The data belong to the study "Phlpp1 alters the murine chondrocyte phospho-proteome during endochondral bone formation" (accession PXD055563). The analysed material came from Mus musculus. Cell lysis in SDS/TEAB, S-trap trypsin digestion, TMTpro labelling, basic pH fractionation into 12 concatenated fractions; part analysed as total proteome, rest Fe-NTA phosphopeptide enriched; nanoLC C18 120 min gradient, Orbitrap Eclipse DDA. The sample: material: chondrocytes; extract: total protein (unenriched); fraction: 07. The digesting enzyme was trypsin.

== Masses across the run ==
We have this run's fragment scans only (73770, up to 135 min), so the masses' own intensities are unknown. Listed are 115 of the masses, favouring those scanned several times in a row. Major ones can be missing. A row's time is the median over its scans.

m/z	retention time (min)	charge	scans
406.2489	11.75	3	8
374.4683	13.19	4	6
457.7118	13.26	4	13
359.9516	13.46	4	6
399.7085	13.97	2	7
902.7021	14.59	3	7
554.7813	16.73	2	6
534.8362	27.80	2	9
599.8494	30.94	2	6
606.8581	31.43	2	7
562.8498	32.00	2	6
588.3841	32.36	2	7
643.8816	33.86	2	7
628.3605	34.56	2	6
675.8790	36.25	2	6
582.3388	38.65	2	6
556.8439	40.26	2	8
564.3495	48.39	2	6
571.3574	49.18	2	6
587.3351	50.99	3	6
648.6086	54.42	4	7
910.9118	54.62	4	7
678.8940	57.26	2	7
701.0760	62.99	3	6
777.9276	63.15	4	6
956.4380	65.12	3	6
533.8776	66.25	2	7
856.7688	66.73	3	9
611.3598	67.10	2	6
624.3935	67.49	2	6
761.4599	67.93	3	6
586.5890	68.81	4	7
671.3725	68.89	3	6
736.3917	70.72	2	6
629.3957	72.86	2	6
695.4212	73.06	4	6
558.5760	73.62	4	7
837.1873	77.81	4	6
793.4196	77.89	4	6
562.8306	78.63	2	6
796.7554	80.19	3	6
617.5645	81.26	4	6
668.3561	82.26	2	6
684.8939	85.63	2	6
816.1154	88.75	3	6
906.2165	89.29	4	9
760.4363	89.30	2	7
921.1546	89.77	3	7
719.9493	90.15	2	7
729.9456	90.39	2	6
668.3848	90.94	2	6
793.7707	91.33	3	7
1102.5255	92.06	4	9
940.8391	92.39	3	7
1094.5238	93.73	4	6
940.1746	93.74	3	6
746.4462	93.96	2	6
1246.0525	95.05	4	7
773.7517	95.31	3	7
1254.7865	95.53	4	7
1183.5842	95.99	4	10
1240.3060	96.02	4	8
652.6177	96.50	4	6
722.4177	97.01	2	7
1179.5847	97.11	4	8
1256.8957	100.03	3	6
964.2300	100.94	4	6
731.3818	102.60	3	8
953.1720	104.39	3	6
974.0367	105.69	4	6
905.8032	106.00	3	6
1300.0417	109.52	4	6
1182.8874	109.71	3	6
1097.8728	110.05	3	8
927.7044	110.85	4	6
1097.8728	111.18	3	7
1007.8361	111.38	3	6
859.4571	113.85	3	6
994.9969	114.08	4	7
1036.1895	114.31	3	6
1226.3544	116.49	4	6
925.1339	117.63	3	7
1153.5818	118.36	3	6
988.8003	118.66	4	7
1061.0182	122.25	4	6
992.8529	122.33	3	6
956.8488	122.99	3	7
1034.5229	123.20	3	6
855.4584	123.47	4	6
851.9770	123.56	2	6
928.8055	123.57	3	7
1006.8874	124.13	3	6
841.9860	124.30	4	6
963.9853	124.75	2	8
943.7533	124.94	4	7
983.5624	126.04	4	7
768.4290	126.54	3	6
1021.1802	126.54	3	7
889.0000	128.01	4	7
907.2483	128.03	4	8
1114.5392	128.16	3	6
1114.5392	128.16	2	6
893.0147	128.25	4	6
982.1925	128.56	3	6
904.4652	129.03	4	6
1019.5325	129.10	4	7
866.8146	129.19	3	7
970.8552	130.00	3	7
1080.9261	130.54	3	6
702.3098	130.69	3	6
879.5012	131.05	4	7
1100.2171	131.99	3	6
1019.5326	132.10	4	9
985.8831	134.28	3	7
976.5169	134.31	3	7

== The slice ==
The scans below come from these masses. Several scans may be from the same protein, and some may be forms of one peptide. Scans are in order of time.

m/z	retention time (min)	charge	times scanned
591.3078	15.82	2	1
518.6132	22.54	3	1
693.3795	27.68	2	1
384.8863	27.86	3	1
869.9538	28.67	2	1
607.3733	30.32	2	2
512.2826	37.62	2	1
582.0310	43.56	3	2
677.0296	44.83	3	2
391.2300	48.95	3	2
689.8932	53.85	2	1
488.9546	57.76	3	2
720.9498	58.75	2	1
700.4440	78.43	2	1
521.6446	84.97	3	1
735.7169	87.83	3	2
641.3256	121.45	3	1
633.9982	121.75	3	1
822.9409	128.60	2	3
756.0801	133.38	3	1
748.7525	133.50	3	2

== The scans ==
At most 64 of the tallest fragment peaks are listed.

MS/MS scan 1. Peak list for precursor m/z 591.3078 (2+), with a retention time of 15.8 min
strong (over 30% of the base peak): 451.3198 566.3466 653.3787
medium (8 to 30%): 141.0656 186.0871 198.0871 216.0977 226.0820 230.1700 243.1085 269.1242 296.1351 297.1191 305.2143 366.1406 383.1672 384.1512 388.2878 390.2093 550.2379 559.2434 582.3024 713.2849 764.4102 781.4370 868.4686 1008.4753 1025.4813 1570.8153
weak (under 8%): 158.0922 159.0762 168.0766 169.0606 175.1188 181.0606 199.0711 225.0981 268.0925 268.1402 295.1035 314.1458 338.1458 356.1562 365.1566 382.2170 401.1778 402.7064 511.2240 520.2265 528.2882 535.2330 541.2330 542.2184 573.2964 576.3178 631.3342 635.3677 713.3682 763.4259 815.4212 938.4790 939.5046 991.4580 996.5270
Peptide matches:
1. QGGASQSDK[TMTpro] - 99%
Source protein: Solute carrier family 2, facilitated glucose transporter member 1 (Slc2a1, P17809)
Identified fragments: internal AS-H2O = 141.0656; a2 = 158.0922; internal AS = 159.0762; b2-H2O = 168.0766; b2-NH3 = 169.0606; b2 = 186.0871; internal SQ-H2O = 198.0871; internal SQ = 216.0977; b3-H2O = 225.0981; b3-NH3 = 226.0820; b3 = 243.1085; b4-H2O = 296.1351; b4-NH3 = 297.1191; intact tag = 305.2143; b4 = 314.1458; y4-H2O^2 = 382.2170; b5-H2O = 383.1672; b5-NH3 = 384.1512; b5 = 401.1778; y1 = 451.3198; b6-H2O = 511.2240; y2 = 566.3466; p-H2O^2 = 582.3024; y3-H2O = 635.3677; y3 = 653.3787; b8-H2O = 713.2849; y4-H2O = 763.4259; y4-NH3 = 764.4102; y4 = 781.4370; y5 = 868.4686; y6 = 939.5046; y7 = 996.5270

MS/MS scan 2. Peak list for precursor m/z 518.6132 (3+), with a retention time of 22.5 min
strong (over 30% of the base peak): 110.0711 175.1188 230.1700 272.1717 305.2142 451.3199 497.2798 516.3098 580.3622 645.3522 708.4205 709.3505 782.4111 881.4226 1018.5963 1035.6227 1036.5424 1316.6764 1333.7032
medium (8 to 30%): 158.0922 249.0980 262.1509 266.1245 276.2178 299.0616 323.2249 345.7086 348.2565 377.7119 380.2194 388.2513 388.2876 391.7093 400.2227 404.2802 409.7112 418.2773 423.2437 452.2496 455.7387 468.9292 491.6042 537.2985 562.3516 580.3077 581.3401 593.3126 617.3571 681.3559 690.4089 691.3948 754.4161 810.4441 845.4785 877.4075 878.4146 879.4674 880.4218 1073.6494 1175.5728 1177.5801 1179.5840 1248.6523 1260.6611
Peptide matches:
1. [TMTpro]-M[Oxidation]QEHQEK[TMTpro] - 99%
Source protein: Inositol 1,4,5-trisphosphate receptor-interacting protein (Itprip, Q3TNL8)
Identified fragments: H immonium = 110.0711; intact tag = 305.2142; y3-H2O^2 = 345.7086; y4^2 = 423.2437; y1 = 451.3199; b1 = 452.2496; p-CH4SO^3 = 497.2798; b2-CH4SO = 516.3098; y2-H2O = 562.3516; b2 = 580.3077; y2 = 580.3622; b3-CH4SO = 645.3522; a3 = 681.3559; y3-H2O = 690.4089; y3-NH3 = 691.3948; y3 = 708.4205; b3 = 709.3505; b4-CH4SO = 782.4111; y4 = 845.4785

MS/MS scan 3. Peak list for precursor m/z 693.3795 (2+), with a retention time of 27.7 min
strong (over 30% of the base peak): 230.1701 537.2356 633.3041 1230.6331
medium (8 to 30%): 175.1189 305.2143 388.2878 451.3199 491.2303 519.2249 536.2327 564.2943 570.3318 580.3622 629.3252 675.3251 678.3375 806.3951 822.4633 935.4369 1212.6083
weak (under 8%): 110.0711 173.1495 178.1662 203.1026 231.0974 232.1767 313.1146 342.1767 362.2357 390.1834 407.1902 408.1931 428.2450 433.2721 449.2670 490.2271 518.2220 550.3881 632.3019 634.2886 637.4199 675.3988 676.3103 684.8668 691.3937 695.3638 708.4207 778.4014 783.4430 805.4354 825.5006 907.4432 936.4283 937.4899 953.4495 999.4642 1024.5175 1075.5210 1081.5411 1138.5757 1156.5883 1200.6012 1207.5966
Peptide matches:
1. [TMTpro]-GSDNQEK[TMTpro] - 99%
Source protein: DNA-directed RNA polymerase III subunit RPC6 (Polr3f, Q921X6)
Identified fragments: intact tag = 305.2143; b1 = 362.2357; b2 = 449.2670; y1 = 451.3199; b3 = 564.2943; y2 = 580.3622; b4 = 678.3375; p-NH3^2 = 684.8668; y3-NH3 = 691.3937; y3 = 708.4207; a5 = 778.4014; y4-NH3 = 805.4354; b5 = 806.3951; y4 = 822.4633; a6 = 907.4432; b6 = 935.4369; y5 = 937.4899; y6 = 1024.5175

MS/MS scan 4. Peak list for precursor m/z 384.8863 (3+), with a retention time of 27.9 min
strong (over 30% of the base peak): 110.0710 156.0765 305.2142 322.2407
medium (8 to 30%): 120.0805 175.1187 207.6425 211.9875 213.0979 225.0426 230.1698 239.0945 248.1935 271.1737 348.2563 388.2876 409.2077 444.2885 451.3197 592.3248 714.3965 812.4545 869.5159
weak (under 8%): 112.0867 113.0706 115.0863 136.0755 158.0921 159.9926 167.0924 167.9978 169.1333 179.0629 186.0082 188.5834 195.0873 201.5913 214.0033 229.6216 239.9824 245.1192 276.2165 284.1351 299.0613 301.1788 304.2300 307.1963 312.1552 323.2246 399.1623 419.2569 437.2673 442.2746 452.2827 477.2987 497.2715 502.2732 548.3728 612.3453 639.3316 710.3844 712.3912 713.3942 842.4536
Peptide matches:
1. [TMTpro]-RPPVDAGH - 99%
Source protein: Small integral membrane protein 13 (Smim13, E9Q942)
Identified fragments: H immonium = 110.0710; R-NH3 immonium = 112.0867; y1 = 156.0765; y2-H2O = 195.0873; y2 = 213.0979; b2-NH3^2 = 271.1737; y3 = 284.1351; intact tag = 305.2142; internal PVD = 312.1552; y4 = 399.1623; internal PPVD = 409.2077; b5 = 869.5159

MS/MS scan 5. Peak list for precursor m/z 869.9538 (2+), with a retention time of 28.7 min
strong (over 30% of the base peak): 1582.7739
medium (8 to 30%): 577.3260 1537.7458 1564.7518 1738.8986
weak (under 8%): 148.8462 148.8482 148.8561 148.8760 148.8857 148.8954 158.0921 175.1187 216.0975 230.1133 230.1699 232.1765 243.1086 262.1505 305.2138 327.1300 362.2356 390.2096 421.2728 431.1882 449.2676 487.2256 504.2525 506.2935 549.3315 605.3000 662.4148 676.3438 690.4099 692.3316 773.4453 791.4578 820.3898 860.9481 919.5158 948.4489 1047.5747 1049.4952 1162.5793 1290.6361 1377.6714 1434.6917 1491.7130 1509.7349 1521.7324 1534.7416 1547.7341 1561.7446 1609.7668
Peptide matches:
1. [TMTpro]-GSQITQQSTNQSR - 99%
Source protein: Cyclin-dependent kinase 9 (Cdk9, Q99J95)
Identified fragments: y1-NH3 = 158.0921; y1 = 175.1187; y2 = 262.1505; intact tag = 305.2138; b1 = 362.2356; y3 = 390.2096; a2 = 421.2728; internal QSTN = 431.1882; b2 = 449.2676; y4-NH3 = 487.2256; y4 = 504.2525; a3 = 549.3315; b3 = 577.3260; y5 = 605.3000; a4 = 662.4148; b4 = 690.4099; y6 = 692.3316; b5-H2O = 773.4453; b5 = 791.4578; y7 = 820.3898; p-H2O^2 = 860.9481; b6 = 919.5158; y8 = 948.4489; b7 = 1047.5747; y9 = 1049.4952; y10 = 1162.5793; y11 = 1290.6361; y12 = 1377.6714; p = 1738.8986

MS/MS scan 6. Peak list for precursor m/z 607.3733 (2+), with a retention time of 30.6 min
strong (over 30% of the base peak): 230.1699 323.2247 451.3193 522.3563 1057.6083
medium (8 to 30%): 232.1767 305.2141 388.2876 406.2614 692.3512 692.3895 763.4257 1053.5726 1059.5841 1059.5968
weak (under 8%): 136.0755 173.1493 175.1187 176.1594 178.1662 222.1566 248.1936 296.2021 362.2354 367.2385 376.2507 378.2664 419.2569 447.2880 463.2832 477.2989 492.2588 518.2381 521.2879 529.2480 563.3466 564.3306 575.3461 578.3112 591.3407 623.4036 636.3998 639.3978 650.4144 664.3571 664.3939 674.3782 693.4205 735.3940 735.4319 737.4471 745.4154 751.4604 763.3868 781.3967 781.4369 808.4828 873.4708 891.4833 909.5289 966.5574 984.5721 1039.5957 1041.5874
Peptide matches:
1. [TMTpro]-GASATAK[TMTpro] - 85%
Source protein: Phosphatidylinositol 3,4,5-trisphosphate 3-phosphatase and dual-specificity protein phosphatase PTEN (Pten, A0A024QYR9)
Identified fragments: intact tag = 305.2141; b1 = 362.2354; y1 = 451.3193; y2 = 522.3563; a4 = 563.3466; b4 = 591.3407; y3 = 623.4036; a5 = 664.3939; b5-H2O = 674.3782; b5 = 692.3895; a6 = 735.4319; b6-H2O = 745.4154; b6 = 763.4257

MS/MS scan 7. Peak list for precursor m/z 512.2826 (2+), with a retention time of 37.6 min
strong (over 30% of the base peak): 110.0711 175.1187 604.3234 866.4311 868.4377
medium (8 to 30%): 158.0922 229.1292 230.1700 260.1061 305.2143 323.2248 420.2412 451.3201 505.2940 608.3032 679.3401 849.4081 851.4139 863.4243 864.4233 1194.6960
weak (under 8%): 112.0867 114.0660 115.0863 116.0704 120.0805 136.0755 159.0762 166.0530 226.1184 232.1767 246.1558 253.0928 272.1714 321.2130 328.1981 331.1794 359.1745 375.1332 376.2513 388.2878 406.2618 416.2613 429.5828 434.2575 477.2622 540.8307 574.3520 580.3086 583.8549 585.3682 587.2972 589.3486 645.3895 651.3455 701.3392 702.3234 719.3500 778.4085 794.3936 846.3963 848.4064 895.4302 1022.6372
Peptide matches:
1. [TMTpro]-N[Deamidated]GMAVAR - 99%
Source protein: Cystathionine gamma-lyase (Cth, Q8VCN5)
Identified fragments: R-NH3 immonium = 112.0867; y1-NH3 = 158.0922; y1 = 175.1187; y2-NH3 = 229.1292; y2 = 246.1558; internal GMA = 260.1061; intact tag = 305.2143; y3-NH3 = 328.1981; internal GMAV = 359.1745; y4 = 416.2613; b1 = 420.2412; b2 = 477.2622; a3 = 580.3086; y6-NH3 = 587.2972; y6 = 604.3234; b3 = 608.3032; a4 = 651.3455; b4 = 679.3401; b5 = 778.4085

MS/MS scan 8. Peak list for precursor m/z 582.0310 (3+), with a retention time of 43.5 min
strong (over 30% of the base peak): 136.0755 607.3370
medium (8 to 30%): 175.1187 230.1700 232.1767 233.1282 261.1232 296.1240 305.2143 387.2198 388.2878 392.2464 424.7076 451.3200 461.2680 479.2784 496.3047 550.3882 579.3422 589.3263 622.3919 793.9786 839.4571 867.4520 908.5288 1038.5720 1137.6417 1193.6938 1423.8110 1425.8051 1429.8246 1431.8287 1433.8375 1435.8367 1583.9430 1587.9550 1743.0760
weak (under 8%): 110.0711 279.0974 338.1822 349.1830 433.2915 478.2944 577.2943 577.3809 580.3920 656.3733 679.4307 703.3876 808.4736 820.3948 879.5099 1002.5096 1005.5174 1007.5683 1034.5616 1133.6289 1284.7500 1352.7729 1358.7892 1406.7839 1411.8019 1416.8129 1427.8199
Peptide matches:
1. [TMTpro]-K[TMTpro]QAEEVK[TMTpro] - 90%
Source protein: EF-hand domain-containing protein D2 (Efhd2, Q9D8Y0)
Identified fragments: intact tag = 305.2143; b2^2 = 433.2915; y1 = 451.3200; y2 = 550.3882; y3 = 679.4307; y4 = 808.4736; y5 = 879.5099; y6 = 1007.5683

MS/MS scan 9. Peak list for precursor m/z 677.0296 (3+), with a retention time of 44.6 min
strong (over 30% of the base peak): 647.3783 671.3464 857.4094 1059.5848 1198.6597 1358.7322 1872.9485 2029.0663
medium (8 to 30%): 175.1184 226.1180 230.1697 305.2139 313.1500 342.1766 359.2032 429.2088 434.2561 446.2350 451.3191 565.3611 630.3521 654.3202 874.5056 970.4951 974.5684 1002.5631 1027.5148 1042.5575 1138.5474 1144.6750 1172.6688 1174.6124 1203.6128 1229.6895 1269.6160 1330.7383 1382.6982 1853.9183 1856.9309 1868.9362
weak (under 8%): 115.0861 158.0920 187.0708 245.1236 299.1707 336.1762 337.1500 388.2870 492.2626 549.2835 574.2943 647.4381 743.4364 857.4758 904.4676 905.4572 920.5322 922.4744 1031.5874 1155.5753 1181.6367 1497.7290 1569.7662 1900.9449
Peptide matches:
1. [TMTpro]-RADLNQGIGEPQSPSR - 99%
Source protein: EF-hand domain-containing protein D2 (Efhd2, Q9D8Y0)
Identified fragments: y1-NH3 = 158.0920; y1 = 175.1184; internal AD = 187.0708; internal PQ = 226.1180; y2-NH3 = 245.1236; internal QGI = 299.1707; intact tag = 305.2139; internal PQS = 313.1500; y6^2 = 336.1762; y3-NH3 = 342.1766; y3 = 359.2032; y8^2 = 429.2088; y4 = 446.2350; y5 = 574.2943; b3-NH3 = 630.3521; b3 = 647.3783; y6-NH3 = 654.3202; y6 = 671.3464; b4-NH3 = 743.4364; y8 = 857.4094; b5-NH3 = 857.4758; b5 = 874.5056; y9 = 970.4951; a6 = 974.5684; b6 = 1002.5631; y10 = 1027.5148; a7 = 1031.5874; b7-NH3 = 1042.5575; b7 = 1059.5848; y11-NH3 = 1138.5474; a8 = 1144.6750; y11 = 1155.5753; b8 = 1172.6688; b9 = 1229.6895; y12 = 1269.6160; a10 = 1330.7383; b10 = 1358.7322; y13 = 1382.6982; y14 = 1497.7290; p = 2029.0663

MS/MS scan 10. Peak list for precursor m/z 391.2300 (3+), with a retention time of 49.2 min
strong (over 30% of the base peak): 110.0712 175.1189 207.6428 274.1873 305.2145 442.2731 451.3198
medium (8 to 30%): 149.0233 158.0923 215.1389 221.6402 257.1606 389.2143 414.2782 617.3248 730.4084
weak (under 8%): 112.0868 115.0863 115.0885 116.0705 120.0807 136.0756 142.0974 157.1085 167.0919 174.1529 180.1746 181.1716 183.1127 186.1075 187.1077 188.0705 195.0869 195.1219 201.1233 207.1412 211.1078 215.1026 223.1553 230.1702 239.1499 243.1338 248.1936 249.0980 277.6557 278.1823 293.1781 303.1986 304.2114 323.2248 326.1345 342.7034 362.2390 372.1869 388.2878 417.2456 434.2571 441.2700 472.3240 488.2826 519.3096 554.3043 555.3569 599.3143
Peptide matches:
1. [TMTpro]-HIAEELR - 45%
2. [TMTpro]-HLAEELR - 5%
3. [TMTpro]-HIEAELR - 5%
Source protein: Autophagy-related protein 16-1 (Atg16l1, Q8C0J2) (or a close relative), if the peptide is right
Identified fragments, taking the likeliest candidate: H immonium = 110.0712; R-NH3 immonium = 112.0868; y1-H2O = 157.1085; y1-NH3 = 158.0923; y1 = 175.1189; b1^2 = 221.6402; b2^2 = 278.1823; intact tag = 305.2145; a1 = 414.2782; y3 = 417.2456; b1 = 442.2731; b2 = 555.3569; y5-H2O = 599.3143; y5 = 617.3248; y6 = 730.4084

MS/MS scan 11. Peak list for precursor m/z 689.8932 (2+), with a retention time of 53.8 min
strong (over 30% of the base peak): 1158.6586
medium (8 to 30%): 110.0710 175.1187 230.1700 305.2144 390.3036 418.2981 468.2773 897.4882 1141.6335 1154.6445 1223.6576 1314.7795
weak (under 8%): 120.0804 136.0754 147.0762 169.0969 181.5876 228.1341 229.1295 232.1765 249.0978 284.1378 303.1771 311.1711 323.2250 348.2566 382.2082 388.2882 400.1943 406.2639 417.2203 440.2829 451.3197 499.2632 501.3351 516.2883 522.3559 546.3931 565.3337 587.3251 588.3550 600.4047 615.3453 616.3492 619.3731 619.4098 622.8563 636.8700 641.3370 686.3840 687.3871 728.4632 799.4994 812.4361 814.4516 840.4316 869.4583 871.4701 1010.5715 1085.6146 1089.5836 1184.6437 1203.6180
Peptide matches:
1. [TMTpro]-LM[Oxidation]VQAVNQR - 90%
Source protein: Palladin (Palld, Q9ET54)
Identified fragments: y1 = 175.1187; y2 = 303.1771; intact tag = 305.2144; a1 = 390.3036; y3-NH3 = 400.1943; y3 = 417.2203; b1 = 418.2981; y4-NH3 = 499.2632; b2-CH4SO = 501.3351; y4 = 516.2883; b2 = 565.3337; y5 = 587.3251; b3-CH4SO = 600.4047; b4-CH4SO = 728.4632; b5-CH4SO = 799.4994; y7 = 814.4516; y8-CH4SO = 897.4882

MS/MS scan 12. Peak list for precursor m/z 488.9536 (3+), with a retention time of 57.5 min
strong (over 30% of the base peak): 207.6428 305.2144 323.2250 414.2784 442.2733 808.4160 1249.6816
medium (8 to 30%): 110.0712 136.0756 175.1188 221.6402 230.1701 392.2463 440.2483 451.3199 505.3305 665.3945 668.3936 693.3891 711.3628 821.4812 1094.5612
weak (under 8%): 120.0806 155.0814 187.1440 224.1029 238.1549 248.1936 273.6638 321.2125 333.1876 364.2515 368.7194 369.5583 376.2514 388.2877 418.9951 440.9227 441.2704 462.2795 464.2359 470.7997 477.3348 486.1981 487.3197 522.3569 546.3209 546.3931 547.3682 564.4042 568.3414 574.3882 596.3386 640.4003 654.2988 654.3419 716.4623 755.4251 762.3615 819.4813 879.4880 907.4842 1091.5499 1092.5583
Peptide matches: not identified

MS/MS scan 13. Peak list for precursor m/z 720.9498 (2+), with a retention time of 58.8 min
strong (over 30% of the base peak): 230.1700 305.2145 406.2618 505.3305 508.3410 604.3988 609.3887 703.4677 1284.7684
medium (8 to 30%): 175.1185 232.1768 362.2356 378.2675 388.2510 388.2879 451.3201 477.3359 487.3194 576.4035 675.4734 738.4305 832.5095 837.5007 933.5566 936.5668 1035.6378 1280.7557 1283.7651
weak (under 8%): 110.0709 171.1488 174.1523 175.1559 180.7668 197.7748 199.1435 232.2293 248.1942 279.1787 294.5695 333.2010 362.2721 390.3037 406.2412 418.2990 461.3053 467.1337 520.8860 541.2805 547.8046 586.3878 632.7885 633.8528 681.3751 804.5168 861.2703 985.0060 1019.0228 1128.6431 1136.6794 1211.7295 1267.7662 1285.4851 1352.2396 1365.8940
Peptide matches:
1. [TMTpro]-TVVVETGK[TMTpro] - 99%
Source protein: TOX high mobility group box family member 4 (Tox4, Q8BU11)
Identified fragments: internal VV-CO = 171.1488; internal VV = 199.1435; intact tag = 305.2145; a1 = 378.2675; b1 = 406.2618; y1 = 451.3201; a2 = 477.3359; b2-H2O = 487.3194; b2 = 505.3305; y2 = 508.3410; a3 = 576.4035; b3-H2O = 586.3878; b3 = 604.3988; y3 = 609.3887; a4 = 675.4734; b4 = 703.4677; y4 = 738.4305; a5 = 804.5168; b5 = 832.5095; y5 = 837.5007; b6 = 933.5566; y6 = 936.5668; y7 = 1035.6378

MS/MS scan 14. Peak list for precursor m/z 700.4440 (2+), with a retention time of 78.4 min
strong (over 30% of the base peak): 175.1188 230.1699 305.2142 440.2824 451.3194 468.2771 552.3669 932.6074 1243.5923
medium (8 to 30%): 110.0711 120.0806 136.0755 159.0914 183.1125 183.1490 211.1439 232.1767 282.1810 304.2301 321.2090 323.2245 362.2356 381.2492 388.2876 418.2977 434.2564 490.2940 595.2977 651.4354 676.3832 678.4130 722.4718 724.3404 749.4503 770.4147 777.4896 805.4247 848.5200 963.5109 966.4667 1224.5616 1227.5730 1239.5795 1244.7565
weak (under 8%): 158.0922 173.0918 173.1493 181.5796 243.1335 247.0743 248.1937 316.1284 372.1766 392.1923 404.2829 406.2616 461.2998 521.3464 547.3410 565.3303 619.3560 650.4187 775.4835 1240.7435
Peptide matches:
1. [TMTpro]-YPLAVTK[TMTpro] - 99%
Source protein: Diamine oxidase [copper-containing] (Aoc1, Q8JZQ5)
Identified fragments: Y immonium = 136.0755; internal PLA = 282.1810; intact tag = 305.2142; internal PLAV = 381.2492; a1 = 440.2824; y1 = 451.3194; b1 = 468.2771; y2 = 552.3669; b2 = 565.3303; a3 = 650.4187; y3 = 651.4354; b3 = 678.4130; y4 = 722.4718; b4 = 749.4503; b5 = 848.5200; y6 = 932.6074

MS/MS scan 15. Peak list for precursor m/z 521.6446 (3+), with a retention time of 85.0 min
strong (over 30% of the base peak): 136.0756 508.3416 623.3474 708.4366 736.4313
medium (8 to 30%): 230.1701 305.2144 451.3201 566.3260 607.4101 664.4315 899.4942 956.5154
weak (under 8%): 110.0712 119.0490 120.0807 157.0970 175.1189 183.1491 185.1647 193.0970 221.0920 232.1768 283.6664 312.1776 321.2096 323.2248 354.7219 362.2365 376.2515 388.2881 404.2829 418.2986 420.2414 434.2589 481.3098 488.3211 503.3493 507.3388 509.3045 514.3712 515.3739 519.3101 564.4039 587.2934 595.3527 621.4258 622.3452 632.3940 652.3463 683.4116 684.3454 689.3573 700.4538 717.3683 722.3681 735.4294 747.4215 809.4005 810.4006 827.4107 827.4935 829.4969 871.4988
Peptide matches:
1. [TMTpro]-GFGGIYGVGK[TMTpro] - 99%
Source protein: Probable aminopeptidase NPEPL1 (Npepl1, Q6NSR8)
Identified fragments: F immonium = 120.0807; Y immonium = 136.0756; internal GV = 157.0970; internal YG-CO = 193.0970; internal YG = 221.0920; intact tag = 305.2144; b1 = 362.2365; y1 = 451.3201; a2 = 481.3098; y2 = 508.3416; b2 = 509.3045; b3 = 566.3260; a4 = 595.3527; y3 = 607.4101; b4 = 623.3474; y4 = 664.4315; a5 = 708.4366; b5 = 736.4313; y5 = 827.4935; a6 = 871.4988; b6 = 899.4942; b7 = 956.5154

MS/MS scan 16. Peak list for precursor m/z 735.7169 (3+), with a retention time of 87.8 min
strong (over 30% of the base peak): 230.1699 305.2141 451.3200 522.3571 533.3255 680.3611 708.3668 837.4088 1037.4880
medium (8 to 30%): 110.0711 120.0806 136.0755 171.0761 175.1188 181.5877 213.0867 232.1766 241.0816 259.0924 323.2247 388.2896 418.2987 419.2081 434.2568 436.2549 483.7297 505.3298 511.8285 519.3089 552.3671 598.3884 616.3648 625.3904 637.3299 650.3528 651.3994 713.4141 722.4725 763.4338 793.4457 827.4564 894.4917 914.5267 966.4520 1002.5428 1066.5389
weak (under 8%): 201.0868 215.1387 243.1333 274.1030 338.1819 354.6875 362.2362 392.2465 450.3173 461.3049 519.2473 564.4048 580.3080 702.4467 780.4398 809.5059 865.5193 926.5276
Peptide matches:
1. [TMTpro]-MGSGAEEAIEVNDFK[TMTpro] - 99%
Source protein: Leukocyte cell-derived chemotaxin 1 (Cnmd, Q9Z1F6)
Identified fragments: F immonium = 120.0806; intact tag = 305.2141; b1 = 436.2549; y1 = 451.3200; b3 = 580.3080; y2 = 598.3884; b4 = 637.3299; b5 = 708.3668; y3 = 713.4141; y4 = 827.4564; b6 = 837.4088; y5 = 926.5276; b7 = 966.4520; b8 = 1037.4880

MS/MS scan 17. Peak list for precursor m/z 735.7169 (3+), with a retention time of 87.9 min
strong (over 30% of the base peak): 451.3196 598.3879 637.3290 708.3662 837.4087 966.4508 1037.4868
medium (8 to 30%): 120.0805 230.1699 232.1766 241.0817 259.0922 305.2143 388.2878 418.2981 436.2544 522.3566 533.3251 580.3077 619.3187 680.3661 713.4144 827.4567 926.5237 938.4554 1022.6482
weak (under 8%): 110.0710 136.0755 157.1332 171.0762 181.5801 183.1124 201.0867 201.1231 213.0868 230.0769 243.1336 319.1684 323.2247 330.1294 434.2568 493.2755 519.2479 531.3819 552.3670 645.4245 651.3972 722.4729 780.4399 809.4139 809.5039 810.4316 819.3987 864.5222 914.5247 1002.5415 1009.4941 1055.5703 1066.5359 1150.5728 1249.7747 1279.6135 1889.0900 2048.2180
Same precursor as scan 16 and at about the same time. The peaks in common include that scan's b6, b7, b8, y1, y2, y3, y4 and y5.
Peptide matches:
1. [TMTpro]-MGSGAEEAIEVNDFK[TMTpro] - 99%
Source protein: Leukocyte cell-derived chemotaxin 1 (Cnmd, Q9Z1F6)
Identified fragments: F immonium = 120.0805; internal AE = 201.0867; internal ND = 230.0769; internal EE-H2O = 241.0817; internal IE = 243.1336; internal EE = 259.0922; intact tag = 305.2143; internal AEE = 330.1294; b1 = 436.2544; y1 = 451.3196; b2 = 493.2755; b3 = 580.3077; y2 = 598.3879; b4-H2O = 619.3187; b4 = 637.3290; b5 = 708.3662; y3 = 713.4144; a6 = 809.4139; y4-NH3 = 810.4316; b6-H2O = 819.3987; y4 = 827.4567; b6 = 837.4087; y5 = 926.5237; a7 = 938.4554; b7 = 966.4508; a8 = 1009.4941; b8 = 1037.4868; y6 = 1055.5703; b9 = 1150.5728; b10 = 1279.6135

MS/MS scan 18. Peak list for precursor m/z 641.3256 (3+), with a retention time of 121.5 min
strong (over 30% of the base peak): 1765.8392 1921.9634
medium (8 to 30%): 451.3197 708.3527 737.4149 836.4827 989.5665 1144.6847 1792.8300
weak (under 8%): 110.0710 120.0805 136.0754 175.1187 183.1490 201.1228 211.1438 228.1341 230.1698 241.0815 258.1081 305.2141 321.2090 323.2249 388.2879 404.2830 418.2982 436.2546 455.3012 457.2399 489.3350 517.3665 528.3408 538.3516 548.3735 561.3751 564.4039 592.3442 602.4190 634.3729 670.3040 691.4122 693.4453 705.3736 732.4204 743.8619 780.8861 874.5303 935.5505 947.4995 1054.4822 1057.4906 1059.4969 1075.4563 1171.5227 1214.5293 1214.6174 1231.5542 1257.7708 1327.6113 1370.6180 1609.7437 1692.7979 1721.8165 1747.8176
Peptide matches:
1. [TMTpro]-MVGVPAAFDMMLTGR, carrying a sodium ion in place of a proton (+21.982 Da) at an undetermined site - 40%
Source protein: Trifunctional enzyme subunit alpha, mitochondrial (Hadha, Q8BMS1), if the peptide is right
Identified fragments: F immonium = 120.0805; y1 = 175.1187; intact tag = 305.2141; b1 = 436.2546; b3 = 592.3442; b4 = 691.4122; y6 = 708.3527; y14^2 = 743.8619; y11-NH3 = 1214.5293; b9 = 1214.6174; y11 = 1231.5542; y13-NH3 = 1370.6180; p = 1921.9634

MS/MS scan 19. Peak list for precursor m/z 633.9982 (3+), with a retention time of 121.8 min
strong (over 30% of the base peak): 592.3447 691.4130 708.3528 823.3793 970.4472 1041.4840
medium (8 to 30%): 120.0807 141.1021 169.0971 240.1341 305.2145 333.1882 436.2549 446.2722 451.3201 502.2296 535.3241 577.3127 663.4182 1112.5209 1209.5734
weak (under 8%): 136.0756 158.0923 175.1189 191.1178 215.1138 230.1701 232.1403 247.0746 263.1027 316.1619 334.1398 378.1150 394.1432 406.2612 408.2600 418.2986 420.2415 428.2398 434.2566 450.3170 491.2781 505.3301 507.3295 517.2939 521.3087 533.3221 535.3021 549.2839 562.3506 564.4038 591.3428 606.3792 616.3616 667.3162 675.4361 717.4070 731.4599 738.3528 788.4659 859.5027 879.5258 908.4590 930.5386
Peptide matches:
1. [TMTpro]-MVGVPAAFDMMLTGR - 99%
Source protein: Trifunctional enzyme subunit alpha, mitochondrial (Hadha, Q8BMS1)
Identified fragments: F immonium = 120.0807; internal PA-CO = 141.1021; y1-NH3 = 158.0923; internal PA = 169.0971; y1 = 175.1189; y2-NH3 = 215.1138; y2 = 232.1403; internal PAA = 240.1341; internal DM = 247.0746; internal FD = 263.1027; intact tag = 305.2145; y3-NH3 = 316.1619; y3 = 333.1882; internal AFD = 334.1398; internal DMM = 378.1150; internal FDM = 394.1432; a1 = 408.2600; b1 = 436.2549; y4 = 446.2722; internal PAAFD = 502.2296; a2 = 507.3295; b2 = 535.3241; y5 = 577.3127; b3 = 592.3447; a4 = 663.4182; b4 = 691.4130; y6 = 708.3528; b5 = 788.4659; y7 = 823.3793; b6 = 859.5027; b7 = 930.5386; y8 = 970.4472; y9 = 1041.4840; y10 = 1112.5209; y11 = 1209.5734

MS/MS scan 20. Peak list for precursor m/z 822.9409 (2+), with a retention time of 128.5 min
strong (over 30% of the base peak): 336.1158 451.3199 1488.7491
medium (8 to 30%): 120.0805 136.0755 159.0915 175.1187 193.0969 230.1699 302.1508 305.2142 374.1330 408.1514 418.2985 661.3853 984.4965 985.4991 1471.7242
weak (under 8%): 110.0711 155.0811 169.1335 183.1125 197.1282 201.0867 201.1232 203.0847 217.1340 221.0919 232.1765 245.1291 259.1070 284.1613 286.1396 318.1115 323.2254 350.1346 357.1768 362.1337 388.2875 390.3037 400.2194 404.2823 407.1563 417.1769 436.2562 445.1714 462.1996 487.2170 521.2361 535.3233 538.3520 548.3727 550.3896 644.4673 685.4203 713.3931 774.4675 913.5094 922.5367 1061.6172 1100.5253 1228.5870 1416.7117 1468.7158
Peptide matches:
1. [TMTpro]-LQDLFC[Carbamidomethyl]FLER - 90%
Source protein: Inositol 1,4,5-trisphosphate receptor-interacting protein (Itprip, Q3TNL8)
Identified fragments: F immonium = 120.0805; y1 = 175.1187; intact tag = 305.2142; a1 = 390.3037; y3-NH3 = 400.2194; b1 = 418.2985; b3 = 661.3853; b4 = 774.4675; y7 = 984.4965

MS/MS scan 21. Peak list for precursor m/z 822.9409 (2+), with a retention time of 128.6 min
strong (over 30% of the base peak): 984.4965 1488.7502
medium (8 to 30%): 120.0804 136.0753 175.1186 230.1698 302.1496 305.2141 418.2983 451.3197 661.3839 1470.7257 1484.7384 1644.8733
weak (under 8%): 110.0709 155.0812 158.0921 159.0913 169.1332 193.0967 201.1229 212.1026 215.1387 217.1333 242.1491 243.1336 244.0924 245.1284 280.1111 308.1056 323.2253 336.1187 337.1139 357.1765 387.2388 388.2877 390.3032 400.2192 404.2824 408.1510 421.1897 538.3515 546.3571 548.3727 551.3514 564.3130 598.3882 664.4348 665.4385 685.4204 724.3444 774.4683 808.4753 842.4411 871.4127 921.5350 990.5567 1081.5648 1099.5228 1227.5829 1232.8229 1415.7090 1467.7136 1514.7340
The same precursor as scan 20 and at about the same time. Shared peaks include scan 20's b1, b3, b4, y1 and y7.
Peptide matches:
1. [TMTpro]-LQDLFC[Carbamidomethyl]FLER - 99%
Source protein: Inositol 1,4,5-trisphosphate receptor-interacting protein (Itprip, Q3TNL8)
Identified fragments: F immonium = 120.0804; y1-NH3 = 158.0921; y1 = 175.1186; intact tag = 305.2141; internal QDL = 357.1765; a1 = 390.3032; y3-NH3 = 400.2192; b1 = 418.2983; internal LFC[Carbamidomethyl] = 421.1897; b2 = 546.3571; y4 = 564.3130; b3 = 661.3839; y5 = 724.3444; b4 = 774.4683; y6 = 871.4127; b5 = 921.5350; y7 = 984.4965; b6 = 1081.5648; y8 = 1099.5228; y9 = 1227.5829; p = 1644.8733

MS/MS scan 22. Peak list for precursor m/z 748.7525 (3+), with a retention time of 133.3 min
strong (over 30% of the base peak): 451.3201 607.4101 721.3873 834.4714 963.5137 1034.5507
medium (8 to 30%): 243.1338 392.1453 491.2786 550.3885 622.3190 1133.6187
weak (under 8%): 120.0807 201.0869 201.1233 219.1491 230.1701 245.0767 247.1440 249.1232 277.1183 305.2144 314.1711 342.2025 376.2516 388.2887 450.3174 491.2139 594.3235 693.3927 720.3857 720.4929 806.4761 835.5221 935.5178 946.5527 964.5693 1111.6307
Peptide matches:
1. [TMTpro]-ADMVIEAVFEDLGVK[TMTpro] - 99%
Source protein: Trifunctional enzyme subunit alpha, mitochondrial (Hadha, Q8BMS1)
Identified fragments: F immonium = 120.0807; internal EA = 201.0869; internal VF-CO = 219.1491; internal IE = 243.1338; internal ED = 245.0767; internal VF = 247.1440; internal FE-CO = 249.1232; internal FE = 277.1183; intact tag = 305.2144; internal IEA = 314.1711; internal VIE = 342.2025; b1 = 376.2516; internal FED = 392.1453; y1 = 451.3201; internal VFED = 491.2139; b2 = 491.2786; y2 = 550.3885; a3 = 594.3235; y3 = 607.4101; b3 = 622.3190; a4 = 693.3927; y4 = 720.4929; b4 = 721.3873; a5 = 806.4761; b5 = 834.4714; y5 = 835.5221; a6 = 935.5178; y6-H2O = 946.5527; b6 = 963.5137; y6 = 964.5693; b7 = 1034.5507; y7 = 1111.6307; b8 = 1133.6187

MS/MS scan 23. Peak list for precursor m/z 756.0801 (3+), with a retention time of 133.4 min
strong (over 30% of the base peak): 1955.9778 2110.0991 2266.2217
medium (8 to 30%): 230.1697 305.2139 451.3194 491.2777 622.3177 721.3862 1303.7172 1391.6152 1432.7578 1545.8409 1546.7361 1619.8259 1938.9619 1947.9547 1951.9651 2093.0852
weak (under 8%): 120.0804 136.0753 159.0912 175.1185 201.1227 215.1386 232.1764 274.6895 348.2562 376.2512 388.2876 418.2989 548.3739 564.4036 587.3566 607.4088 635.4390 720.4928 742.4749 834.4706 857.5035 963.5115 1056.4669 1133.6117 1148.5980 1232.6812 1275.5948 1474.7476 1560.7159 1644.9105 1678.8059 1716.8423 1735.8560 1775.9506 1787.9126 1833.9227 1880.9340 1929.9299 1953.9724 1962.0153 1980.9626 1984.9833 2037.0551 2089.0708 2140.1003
Compared with scan 22, the neutral mass is about 21.98 Da heavier. Recurring here: that scan's b3, b4, b5, b6, b8, y1, y3 and y4. Moved by the same mass: scan 22's y5 to 857.5035.
Peptide matches:
1. [TMTpro]-ADMVIEAVFEDLGVK[TMTpro] plus a sodium ion in place of a proton (+21.982 Da), site not determined - 90%
Source protein: Trifunctional enzyme subunit alpha, mitochondrial (Hadha, Q8BMS1)
Identified fragments: F immonium = 120.0804; intact tag = 305.2139; a1 = 348.2562; b1 = 376.2512; y1 = 451.3194; b2 = 491.2777; y3 = 607.4088; b3 = 622.3177; y4 = 720.4928; b4 = 721.3862; b5 = 834.4706; y5 = 857.5035; b6 = 963.5115; b8 = 1133.6117; y8 = 1232.6812; y9 = 1303.7172; y10 = 1432.7578; y11 = 1545.8409; b11 = 1546.7361; y12 = 1644.9105; b13 = 1716.8423; y13 = 1775.9506; p = 2266.2217

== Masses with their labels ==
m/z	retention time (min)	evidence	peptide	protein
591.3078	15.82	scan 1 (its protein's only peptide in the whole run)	QGGASQSDK[TMTpro]	Slc2a1 (rests on one peptide)
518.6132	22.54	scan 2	[TMTpro]-M[Oxidation]QEHQEK[TMTpro]	Itprip
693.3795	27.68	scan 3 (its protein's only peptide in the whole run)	[TMTpro]-GSDNQEK[TMTpro]	Polr3f (rests on one peptide)
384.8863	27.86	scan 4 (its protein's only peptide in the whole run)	[TMTpro]-RPPVDAGH	Smim13 (rests on one peptide)
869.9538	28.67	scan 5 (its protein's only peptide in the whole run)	[TMTpro]-GSQITQQSTNQSR	Cdk9 (rests on one peptide)
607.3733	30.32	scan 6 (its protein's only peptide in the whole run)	[TMTpro]-GASATAK[TMTpro]	Pten (rests on one peptide)
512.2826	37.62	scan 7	[TMTpro]-N[Deamidated]GMAVAR	Cth
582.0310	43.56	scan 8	[TMTpro]-K[TMTpro]QAEEVK[TMTpro]	Efhd2
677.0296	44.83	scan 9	[TMTpro]-RADLNQGIGEPQSPSR	Efhd2
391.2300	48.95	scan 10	[TMTpro]-HIAEELR (only a guess)	Atg16l1 (or a close relative), if the peptide is right
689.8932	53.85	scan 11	[TMTpro]-LM[Oxidation]VQAVNQR	Palld
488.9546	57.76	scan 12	no label	-
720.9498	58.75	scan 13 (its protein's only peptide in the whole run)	[TMTpro]-TVVVETGK[TMTpro]	Tox4 (rests on one peptide)
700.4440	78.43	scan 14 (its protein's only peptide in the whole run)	[TMTpro]-YPLAVTK[TMTpro]	Aoc1 (rests on one peptide)
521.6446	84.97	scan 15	[TMTpro]-GFGGIYGVGK[TMTpro]	Npepl1
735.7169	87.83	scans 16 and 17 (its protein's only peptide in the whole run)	[TMTpro]-MGSGAEEAIEVNDFK[TMTpro]	Cnmd (rests on one peptide)
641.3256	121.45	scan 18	[TMTpro]-MVGVPAAFDMMLTGR and a sodium ion in place of a proton (+21.982 Da), position not fixed by the fragments (only a guess)	Hadha, if the peptide is right
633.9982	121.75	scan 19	[TMTpro]-MVGVPAAFDMMLTGR	Hadha
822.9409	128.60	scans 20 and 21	[TMTpro]-LQDLFC[Carbamidomethyl]FLER	Itprip
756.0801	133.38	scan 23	[TMTpro]-ADMVIEAVFEDLGVK[TMTpro] + a sodium ion in place of a proton (+21.982 Da) (site open)	Hadha
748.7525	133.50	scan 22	[TMTpro]-ADMVIEAVFEDLGVK[TMTpro]	Hadha

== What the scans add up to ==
- Scans 2, 20 and 21: 2 peptides of Inositol 1,4,5-trisphosphate receptor-interacting protein (Itprip, Q3TNL8). These scans cover residues 41-47 and 461-470 of its 555 residues.
- Scans 8 and 9: 2 peptides of EF-hand domain-containing protein D2 (Efhd2, Q9D8Y0). These scans cover residues 62-77 and 220-226 of its 240 residues.
- Scans 19, 22 and 23: 2 peptides of Trifunctional enzyme subunit alpha, mitochondrial (Hadha, Q8BMS1). These scans cover residues 191-205 and 441-455 of its 763 residues. Scan 18 may belong here too.